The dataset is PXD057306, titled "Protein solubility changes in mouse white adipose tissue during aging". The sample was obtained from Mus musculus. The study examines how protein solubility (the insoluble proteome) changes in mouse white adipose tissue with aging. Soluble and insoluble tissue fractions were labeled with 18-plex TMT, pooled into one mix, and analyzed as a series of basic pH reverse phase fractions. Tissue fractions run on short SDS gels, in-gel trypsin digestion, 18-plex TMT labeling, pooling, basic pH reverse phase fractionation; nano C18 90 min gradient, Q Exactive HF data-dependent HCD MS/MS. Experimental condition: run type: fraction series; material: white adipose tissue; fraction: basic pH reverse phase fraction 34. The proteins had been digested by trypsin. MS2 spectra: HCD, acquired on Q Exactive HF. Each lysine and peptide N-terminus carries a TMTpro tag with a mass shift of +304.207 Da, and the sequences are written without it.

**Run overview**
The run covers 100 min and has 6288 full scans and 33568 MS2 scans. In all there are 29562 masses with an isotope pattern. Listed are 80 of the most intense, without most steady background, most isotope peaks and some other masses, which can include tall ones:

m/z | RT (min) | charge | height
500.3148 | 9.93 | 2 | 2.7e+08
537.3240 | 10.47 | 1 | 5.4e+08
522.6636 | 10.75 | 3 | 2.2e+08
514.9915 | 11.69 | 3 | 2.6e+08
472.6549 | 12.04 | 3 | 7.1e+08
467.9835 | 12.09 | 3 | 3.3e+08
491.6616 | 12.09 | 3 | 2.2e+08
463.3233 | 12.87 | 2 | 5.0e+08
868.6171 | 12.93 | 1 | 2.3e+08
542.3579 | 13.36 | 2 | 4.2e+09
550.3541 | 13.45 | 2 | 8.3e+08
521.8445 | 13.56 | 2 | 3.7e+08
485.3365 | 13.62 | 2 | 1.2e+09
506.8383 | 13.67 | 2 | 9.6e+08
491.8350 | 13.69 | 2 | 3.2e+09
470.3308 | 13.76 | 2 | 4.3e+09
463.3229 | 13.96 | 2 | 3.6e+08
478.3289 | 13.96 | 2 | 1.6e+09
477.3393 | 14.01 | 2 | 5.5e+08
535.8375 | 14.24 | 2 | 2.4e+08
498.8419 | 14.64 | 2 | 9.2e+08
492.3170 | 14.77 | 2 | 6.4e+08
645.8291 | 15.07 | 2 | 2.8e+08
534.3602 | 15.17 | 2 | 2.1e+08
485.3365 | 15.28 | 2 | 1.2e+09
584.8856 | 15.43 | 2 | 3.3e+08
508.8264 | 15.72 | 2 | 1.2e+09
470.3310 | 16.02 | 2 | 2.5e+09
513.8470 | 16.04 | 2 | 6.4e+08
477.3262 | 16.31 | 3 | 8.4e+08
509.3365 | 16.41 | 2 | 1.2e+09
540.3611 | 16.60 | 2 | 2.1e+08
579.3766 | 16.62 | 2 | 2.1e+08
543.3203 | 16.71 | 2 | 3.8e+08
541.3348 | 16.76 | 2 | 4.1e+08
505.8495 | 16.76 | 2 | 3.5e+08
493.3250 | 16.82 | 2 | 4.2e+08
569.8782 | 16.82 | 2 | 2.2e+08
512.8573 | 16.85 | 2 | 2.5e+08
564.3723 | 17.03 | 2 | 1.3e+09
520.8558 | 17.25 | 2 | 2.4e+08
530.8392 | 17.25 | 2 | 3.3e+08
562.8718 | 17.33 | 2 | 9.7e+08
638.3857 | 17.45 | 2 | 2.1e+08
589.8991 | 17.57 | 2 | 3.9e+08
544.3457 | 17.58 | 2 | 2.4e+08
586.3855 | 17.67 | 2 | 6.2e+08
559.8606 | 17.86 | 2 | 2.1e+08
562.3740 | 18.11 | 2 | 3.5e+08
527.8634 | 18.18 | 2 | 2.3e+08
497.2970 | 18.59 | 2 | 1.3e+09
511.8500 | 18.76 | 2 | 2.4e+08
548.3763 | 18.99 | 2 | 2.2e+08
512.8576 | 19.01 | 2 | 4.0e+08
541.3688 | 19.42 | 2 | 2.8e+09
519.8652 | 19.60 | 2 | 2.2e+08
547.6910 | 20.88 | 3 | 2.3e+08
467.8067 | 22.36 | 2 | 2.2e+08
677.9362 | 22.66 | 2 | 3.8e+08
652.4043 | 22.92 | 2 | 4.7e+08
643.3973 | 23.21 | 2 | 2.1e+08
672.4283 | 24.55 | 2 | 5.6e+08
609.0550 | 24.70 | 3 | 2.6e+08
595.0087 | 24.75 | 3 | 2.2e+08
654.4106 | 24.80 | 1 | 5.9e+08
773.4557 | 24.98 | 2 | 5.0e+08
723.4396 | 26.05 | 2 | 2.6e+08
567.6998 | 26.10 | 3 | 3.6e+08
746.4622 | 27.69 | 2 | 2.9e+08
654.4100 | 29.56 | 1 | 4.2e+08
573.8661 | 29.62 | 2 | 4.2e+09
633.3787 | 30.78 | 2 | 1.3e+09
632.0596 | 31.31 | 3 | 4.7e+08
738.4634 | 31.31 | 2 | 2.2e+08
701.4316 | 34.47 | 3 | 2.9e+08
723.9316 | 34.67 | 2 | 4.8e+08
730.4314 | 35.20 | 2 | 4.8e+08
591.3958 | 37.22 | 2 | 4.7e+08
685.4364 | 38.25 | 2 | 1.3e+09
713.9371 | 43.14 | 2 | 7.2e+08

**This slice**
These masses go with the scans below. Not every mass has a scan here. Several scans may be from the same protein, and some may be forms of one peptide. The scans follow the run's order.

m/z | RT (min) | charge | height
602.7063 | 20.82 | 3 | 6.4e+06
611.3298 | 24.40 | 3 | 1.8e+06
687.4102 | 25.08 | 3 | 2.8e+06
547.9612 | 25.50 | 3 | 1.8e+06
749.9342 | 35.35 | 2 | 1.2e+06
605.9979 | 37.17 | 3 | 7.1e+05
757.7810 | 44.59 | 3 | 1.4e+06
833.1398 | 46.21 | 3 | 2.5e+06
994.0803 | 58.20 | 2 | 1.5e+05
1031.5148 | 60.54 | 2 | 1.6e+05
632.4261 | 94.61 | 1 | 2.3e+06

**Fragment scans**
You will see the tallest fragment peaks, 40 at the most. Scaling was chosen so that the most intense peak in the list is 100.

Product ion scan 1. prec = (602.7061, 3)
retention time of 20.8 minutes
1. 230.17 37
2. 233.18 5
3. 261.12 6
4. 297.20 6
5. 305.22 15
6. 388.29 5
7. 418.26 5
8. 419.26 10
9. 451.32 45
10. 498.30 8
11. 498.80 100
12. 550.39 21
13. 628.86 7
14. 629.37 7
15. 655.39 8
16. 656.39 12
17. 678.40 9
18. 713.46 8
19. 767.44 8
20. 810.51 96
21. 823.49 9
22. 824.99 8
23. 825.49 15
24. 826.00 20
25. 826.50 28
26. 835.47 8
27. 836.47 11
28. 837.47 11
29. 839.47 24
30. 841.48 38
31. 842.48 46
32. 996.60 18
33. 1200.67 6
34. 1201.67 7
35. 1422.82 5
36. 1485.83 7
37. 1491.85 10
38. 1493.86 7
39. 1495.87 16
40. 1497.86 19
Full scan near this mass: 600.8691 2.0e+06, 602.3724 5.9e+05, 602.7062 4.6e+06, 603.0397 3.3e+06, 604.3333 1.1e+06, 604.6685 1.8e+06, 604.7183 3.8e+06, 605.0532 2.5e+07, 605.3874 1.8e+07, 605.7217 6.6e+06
Interpreted peaks: 451.32 -> y1; 550.39 -> y2; 713.46 -> y3; 810.51 -> y4; 996.60 -> b4; 498.80 -> b4^2; 628.86 -> b6^2; 678.40 -> b7^2; 261.12 -> internal PY; 305.22 -> intact tag; 629.37 -> b6^2 M+1
Suggested sequence: GKSDPYVK
Confidence: 98%
Protein: Extended synaptotagmin-1 (Esyt1, Q3U7R1)

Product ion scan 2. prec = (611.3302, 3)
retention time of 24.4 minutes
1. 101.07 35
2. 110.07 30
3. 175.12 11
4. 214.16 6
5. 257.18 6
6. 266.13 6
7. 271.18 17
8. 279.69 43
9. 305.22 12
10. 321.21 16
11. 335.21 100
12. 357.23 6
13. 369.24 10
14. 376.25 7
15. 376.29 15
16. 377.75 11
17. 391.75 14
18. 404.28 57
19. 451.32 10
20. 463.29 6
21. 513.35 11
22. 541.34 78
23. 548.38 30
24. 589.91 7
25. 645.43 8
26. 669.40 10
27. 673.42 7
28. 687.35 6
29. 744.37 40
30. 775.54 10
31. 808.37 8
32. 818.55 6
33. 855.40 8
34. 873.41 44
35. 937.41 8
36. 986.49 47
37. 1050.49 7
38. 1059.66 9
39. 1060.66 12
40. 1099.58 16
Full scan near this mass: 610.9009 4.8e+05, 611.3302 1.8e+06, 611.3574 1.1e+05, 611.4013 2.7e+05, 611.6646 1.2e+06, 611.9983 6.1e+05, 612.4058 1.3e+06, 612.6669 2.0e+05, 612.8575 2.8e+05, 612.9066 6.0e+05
Interpreted peaks: 175.12 -> y1; 808.37 -> y7; 937.41 -> y8; 1050.49 -> y9; 404.28 -> b1; 541.34 -> b2; 271.18 -> b2^2; 669.40 -> b3; 335.21 -> b3^2; 391.75 -> b4^2; 357.23 -> y3-CH4SO; 687.35 -> y6-CH4SO; 744.37 -> y7-CH4SO; 873.41 -> y8-CH4SO; 986.49 -> y9-CH4SO; 1099.58 -> y10-CH4SO; 376.29 -> a1; 513.35 -> a2; 266.13 -> internal HQ; 101.07 -> Q immonium; 110.07 -> H immonium; 305.22 -> intact tag
Suggested sequence: VHQILEGSNEVM(+15.99)R
Confidence: 99%
Protein: Isobutyryl-CoA dehydrogenase, mitochondrial (Acad8, Q9D7B6)

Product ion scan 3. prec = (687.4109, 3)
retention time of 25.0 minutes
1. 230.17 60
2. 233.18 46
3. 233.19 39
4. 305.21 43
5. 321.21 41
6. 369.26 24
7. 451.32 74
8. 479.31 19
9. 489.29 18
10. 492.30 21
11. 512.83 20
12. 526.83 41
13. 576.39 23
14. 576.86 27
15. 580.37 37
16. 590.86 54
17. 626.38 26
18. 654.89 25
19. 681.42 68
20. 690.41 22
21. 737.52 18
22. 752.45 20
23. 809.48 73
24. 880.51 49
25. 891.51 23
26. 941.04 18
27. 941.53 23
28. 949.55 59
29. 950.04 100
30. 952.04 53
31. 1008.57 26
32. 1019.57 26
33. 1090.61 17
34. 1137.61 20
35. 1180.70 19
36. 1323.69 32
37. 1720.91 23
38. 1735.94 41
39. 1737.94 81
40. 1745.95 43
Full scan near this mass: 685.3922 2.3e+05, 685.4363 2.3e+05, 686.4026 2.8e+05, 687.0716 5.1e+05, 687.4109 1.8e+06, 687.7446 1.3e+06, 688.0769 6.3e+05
Interpreted peaks: 451.32 -> y1; 580.37 -> y2; 681.42 -> y3; 752.45 -> y4; 809.48 -> y5; 880.51 -> y6; 1008.57 -> y7; 1137.61 -> y8; 1323.69 -> y9; 737.52 -> b1; 369.26 -> b1^2; 526.83 -> b3^2; 1180.70 -> b4; 590.86 -> b4^2; 626.38 -> b5^2; 654.89 -> b6^2; 690.41 -> b7^2; 305.21 -> intact tag
Suggested sequence: KWEQAGATEK
Confidence: 99%
Protein: Histocompatibility 2, Q region locus 4 (H2-Q4, Q8HWB2)

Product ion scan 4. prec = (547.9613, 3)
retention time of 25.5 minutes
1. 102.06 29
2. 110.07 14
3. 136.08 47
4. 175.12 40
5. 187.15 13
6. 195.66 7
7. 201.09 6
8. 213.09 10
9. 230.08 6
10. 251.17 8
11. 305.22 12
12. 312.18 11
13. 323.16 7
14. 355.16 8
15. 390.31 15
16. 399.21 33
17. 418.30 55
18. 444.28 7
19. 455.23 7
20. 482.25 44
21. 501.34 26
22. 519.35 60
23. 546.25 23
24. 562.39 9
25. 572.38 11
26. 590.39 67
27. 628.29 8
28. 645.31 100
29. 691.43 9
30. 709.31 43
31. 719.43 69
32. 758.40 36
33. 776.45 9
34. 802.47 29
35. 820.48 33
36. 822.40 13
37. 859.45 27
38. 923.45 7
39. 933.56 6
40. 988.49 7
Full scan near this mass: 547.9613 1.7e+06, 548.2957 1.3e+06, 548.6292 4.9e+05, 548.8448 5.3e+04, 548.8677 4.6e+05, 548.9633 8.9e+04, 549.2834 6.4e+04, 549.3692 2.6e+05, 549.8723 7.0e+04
Interpreted peaks: 175.12 -> y1; 312.18 -> y2; 399.21 -> y3; 546.25 -> y4; 709.31 -> y5; 355.16 -> y5^2; 822.40 -> y6; 923.45 -> y7; 418.30 -> b1; 519.35 -> b2; 590.39 -> b3; 719.43 -> b4; 820.48 -> b5; 933.56 -> b6; 482.25 -> y4-CH4SO; 645.31 -> y5-CH4SO; 323.16 -> y5-CH4SO^2; 758.40 -> y6-CH4SO; 859.45 -> y7-CH4SO; 988.49 -> y8-CH4SO; 501.34 -> b2-H2O; 572.38 -> b3-H2O; 802.47 -> b5-H2O; 390.31 -> a1; 562.39 -> a3; 691.43 -> a4; 201.09 -> internal AE; 102.06 -> E immonium; 110.07 -> H immonium; 136.08 -> Y immonium; 305.22 -> intact tag
Suggested sequence: ITAETLYM(+15.99)SHR
Confidence: 99%
Protein: Extended synaptotagmin-1 (Esyt1, Q3U7R1)

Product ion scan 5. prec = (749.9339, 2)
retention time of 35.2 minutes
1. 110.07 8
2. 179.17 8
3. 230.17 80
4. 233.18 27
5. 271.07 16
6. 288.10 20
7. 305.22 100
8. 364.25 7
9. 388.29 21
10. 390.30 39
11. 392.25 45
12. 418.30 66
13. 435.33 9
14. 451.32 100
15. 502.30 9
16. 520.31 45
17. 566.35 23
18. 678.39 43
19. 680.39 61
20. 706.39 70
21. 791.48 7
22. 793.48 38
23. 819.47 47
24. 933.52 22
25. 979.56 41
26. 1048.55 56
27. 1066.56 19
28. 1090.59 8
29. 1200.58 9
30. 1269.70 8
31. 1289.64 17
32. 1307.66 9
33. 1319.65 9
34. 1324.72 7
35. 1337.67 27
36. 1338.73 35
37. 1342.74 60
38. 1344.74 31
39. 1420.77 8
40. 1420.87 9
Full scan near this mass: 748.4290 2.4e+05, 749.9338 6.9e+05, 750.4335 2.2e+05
Interpreted peaks: 451.32 -> y1; 566.35 -> y2; 680.39 -> y3; 793.48 -> y4; 979.56 -> y5; 392.25 -> b1; 520.31 -> b2; 706.39 -> b3; 819.47 -> b4; 933.52 -> b5; 1048.55 -> b6; 1090.59 -> y6-NH3; 502.30 -> b2-H2O; 364.25 -> a1; 678.39 -> a3; 791.48 -> a4; 305.22 -> intact tag
Suggested sequence: SQWLNDK
Confidence: 99%
Protein: Glutathione S-transferase Mu 6 (Gstm6, O35660)

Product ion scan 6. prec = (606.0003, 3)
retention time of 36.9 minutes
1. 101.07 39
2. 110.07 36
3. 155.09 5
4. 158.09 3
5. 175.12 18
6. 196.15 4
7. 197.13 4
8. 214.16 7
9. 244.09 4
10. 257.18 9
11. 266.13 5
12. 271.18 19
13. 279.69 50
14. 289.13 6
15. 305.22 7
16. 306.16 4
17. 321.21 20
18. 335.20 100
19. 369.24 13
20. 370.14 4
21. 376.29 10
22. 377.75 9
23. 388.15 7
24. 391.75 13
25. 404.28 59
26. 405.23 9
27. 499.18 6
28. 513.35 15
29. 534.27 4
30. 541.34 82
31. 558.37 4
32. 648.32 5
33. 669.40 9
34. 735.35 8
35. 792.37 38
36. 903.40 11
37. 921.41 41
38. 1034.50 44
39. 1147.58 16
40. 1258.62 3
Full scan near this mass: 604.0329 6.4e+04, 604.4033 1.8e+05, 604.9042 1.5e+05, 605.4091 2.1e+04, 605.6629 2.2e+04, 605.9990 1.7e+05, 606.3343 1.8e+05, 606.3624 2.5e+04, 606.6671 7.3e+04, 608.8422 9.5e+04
Against scan 2, this peptide measures about 15.99 Da lighter. Shared peaks include scan 2's b1, b2, b2^2, b3, b3^2, b4^2 and y1. Moved by the same mass: that scan's y7 to 792.37, y8 to 921.41, y9 to 1034.50.
Interpreted peaks: 175.12 -> y1; 306.16 -> y2; 405.23 -> y3; 534.27 -> y4; 648.32 -> y5; 735.35 -> y6; 792.37 -> y7; 921.41 -> y8; 1034.50 -> y9; 1147.58 -> y10; 404.28 -> b1; 541.34 -> b2; 271.18 -> b2^2; 669.40 -> b3; 335.20 -> b3^2; 391.75 -> b4^2; 158.09 -> y1-NH3; 289.13 -> y2-NH3; 903.40 -> y8-H2O; 1258.62 -> y11-NH3; 376.29 -> a1; 513.35 -> a2; 244.09 -> internal NE; 266.13 -> internal HQ; 388.15 -> internal EGSN; 101.07 -> Q immonium; 110.07 -> H immonium; 305.22 -> intact tag
Suggested sequence: VHQILEGSNEVMR
Confidence: 99%
Protein: Isobutyryl-CoA dehydrogenase, mitochondrial (Acad8, Q9D7B6)

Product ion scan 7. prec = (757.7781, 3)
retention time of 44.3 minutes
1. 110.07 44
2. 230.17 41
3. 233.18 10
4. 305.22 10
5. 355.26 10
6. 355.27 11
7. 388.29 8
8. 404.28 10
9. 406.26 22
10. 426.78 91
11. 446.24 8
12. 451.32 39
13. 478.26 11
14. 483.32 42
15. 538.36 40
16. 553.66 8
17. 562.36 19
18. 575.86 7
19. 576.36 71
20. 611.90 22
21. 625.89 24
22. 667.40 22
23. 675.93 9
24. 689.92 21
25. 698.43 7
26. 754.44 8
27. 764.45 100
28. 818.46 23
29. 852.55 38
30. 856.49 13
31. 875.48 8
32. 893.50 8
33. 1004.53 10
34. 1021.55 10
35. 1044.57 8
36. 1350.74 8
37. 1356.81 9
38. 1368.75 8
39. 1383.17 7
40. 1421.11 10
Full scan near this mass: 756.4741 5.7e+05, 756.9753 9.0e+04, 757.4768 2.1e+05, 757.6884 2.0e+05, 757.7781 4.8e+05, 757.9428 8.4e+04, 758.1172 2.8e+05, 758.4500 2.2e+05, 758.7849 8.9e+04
Interpreted peaks: 451.32 -> y1; 538.36 -> y2; 667.40 -> y3; 764.45 -> y4; 893.50 -> y5; 1021.55 -> y6; 852.55 -> b2; 426.78 -> b2^2; 483.32 -> b3^2; 576.36 -> b4^2; 625.89 -> b5^2; 689.92 -> b6^2; 754.44 -> b7^2; 875.48 -> y5-H2O; 1004.53 -> y6-NH3; 305.22 -> intact tag
Suggested sequence: KDIWVQEPESK
Confidence: 90%
Protein: Amine oxidase [flavin-containing] A (Maoa, Q64133)

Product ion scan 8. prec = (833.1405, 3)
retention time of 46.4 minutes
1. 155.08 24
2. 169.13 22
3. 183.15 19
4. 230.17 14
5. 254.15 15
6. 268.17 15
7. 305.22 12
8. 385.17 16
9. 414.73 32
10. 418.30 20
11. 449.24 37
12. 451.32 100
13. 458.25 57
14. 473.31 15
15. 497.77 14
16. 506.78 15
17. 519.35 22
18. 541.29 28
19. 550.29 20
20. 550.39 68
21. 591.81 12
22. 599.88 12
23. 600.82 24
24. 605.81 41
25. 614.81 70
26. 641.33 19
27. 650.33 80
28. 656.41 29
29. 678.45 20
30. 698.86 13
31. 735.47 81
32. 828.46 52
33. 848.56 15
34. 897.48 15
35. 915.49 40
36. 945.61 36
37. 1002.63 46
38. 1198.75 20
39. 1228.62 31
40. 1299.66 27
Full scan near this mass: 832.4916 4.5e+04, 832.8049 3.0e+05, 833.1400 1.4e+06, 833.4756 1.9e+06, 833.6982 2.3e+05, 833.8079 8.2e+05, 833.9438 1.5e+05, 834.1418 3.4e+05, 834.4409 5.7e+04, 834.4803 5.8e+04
Interpreted peaks: 451.32 -> y1; 550.39 -> y2; 678.45 -> y3; 735.47 -> y4; 848.56 -> y5; 945.61 -> y6; 473.31 -> y6^2; 1002.63 -> y7; 1198.75 -> y9; 599.88 -> y9^2; 418.30 -> b1; 519.35 -> b2; 656.41 -> b3; 828.46 -> b5; 414.73 -> b5^2; 915.49 -> b6; 458.25 -> b6^2; 506.78 -> b7^2; 550.29 -> b8^2; 1228.62 -> b9; 614.81 -> b9^2; 1299.66 -> b10; 650.33 -> b10^2; 698.86 -> b11^2; 897.48 -> b6-H2O; 449.24 -> b6-H2O^2; 497.77 -> b7-H2O^2; 541.29 -> b8-H2O^2; 605.81 -> b9-H2O^2; 641.33 -> b10-H2O^2; 155.08 -> internal GP; 254.15 -> internal PVG; 268.17 -> internal APV; 385.17 -> internal PSEA; 305.22 -> intact tag
Suggested sequence: LTHGDSPSEAPVGPLGQVK
Confidence: 99%
Protein: Extended synaptotagmin-1 (Esyt1, Q3U7R1)

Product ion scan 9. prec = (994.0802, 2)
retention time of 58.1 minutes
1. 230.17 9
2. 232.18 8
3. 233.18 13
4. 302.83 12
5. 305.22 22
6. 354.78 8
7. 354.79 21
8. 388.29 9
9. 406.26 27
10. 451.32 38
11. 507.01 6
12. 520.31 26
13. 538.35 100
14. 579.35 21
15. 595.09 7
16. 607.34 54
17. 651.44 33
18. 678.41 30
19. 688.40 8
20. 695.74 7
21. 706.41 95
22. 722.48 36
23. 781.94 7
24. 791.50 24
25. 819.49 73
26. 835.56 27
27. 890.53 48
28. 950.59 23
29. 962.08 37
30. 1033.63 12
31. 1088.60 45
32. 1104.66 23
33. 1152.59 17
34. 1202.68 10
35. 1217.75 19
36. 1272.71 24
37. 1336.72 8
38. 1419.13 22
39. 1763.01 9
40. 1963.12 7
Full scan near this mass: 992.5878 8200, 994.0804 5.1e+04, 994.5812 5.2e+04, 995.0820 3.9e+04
Interpreted peaks: 451.32 -> y1; 538.35 -> y2; 651.44 -> y3; 722.48 -> y4; 835.56 -> y5; 950.59 -> y6; 406.26 -> b1; 520.31 -> b2; 607.34 -> b3; 706.41 -> b4; 819.49 -> b5; 890.53 -> b6; 1152.59 -> b8; 1336.72 -> b10; 1033.63 -> y7-CH4SO; 1104.66 -> y8-CH4SO; 1217.75 -> y9-CH4SO; 688.40 -> b4-H2O; 1088.60 -> b8-CH4SO; 1272.71 -> b10-CH4SO; 579.35 -> a3; 678.41 -> a4; 791.50 -> a5; 962.08 -> precursor-CH4SO^2; 305.22 -> intact tag
Suggested sequence: TNSVIAM(+15.99)DLAISK
Confidence: 99%
Protein: Nidogen-1 (Nid1, P10493)

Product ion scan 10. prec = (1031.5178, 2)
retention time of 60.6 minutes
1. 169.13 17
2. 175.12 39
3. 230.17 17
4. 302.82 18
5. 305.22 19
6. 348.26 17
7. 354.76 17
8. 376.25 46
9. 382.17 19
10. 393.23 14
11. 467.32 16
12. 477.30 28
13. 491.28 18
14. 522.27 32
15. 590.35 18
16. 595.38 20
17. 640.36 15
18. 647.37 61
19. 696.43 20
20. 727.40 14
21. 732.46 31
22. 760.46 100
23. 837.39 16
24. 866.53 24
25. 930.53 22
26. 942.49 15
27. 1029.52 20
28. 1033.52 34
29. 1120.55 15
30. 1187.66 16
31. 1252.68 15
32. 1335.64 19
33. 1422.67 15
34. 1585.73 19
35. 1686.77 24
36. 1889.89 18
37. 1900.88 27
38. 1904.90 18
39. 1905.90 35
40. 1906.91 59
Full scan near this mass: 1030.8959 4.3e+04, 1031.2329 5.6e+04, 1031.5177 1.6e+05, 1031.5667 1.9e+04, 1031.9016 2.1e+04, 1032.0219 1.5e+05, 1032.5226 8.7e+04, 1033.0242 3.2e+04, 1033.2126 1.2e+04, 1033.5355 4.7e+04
Interpreted peaks: 175.12 -> y1; 393.23 -> y3; 522.27 -> y4; 837.39 -> y6; 1033.52 -> y8; 1120.55 -> y9; 1335.64 -> y11; 1422.67 -> y12; 1585.73 -> y13; 1686.77 -> y14; 376.25 -> b1; 477.30 -> b2; 640.36 -> b3; 727.40 -> b4; 942.49 -> b6; 1029.52 -> b7; 348.26 -> a1; 305.22 -> intact tag
Suggested sequence: ATYSTNSPVWEEAFR
Confidence: 99%
Protein: Extended synaptotagmin-1 (Esyt1, Q3U7R1)

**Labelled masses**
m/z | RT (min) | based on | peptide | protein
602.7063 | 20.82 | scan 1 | GKSDPYVK | Esyt1
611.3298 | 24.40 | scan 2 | VHQILEGSNEVM(+15.99)R | Acad8
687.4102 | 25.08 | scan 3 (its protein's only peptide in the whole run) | KWEQAGATEK | H2-Q4 (rests on one peptide)
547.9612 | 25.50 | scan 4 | ITAETLYM(+15.99)SHR | Esyt1
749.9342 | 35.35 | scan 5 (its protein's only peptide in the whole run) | SQWLNDK | Gstm6 (rests on one peptide)
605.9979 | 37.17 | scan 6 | VHQILEGSNEVMR | Acad8
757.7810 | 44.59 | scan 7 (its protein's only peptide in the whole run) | KDIWVQEPESK | Maoa (rests on one peptide)
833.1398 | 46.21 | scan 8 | LTHGDSPSEAPVGPLGQVK | Esyt1
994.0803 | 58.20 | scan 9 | TNSVIAM(+15.99)DLAISK | Nid1
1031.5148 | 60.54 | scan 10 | ATYSTNSPVWEEAFR | Esyt1
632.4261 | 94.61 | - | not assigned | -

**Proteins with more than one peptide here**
- Scans 1, 4, 8 and 10: 4 peptides of Extended synaptotagmin-1 (Esyt1, Q3U7R1). These scans cover residues 105-115, 506-520, 659-666 and 946-964 of its 1092 residues.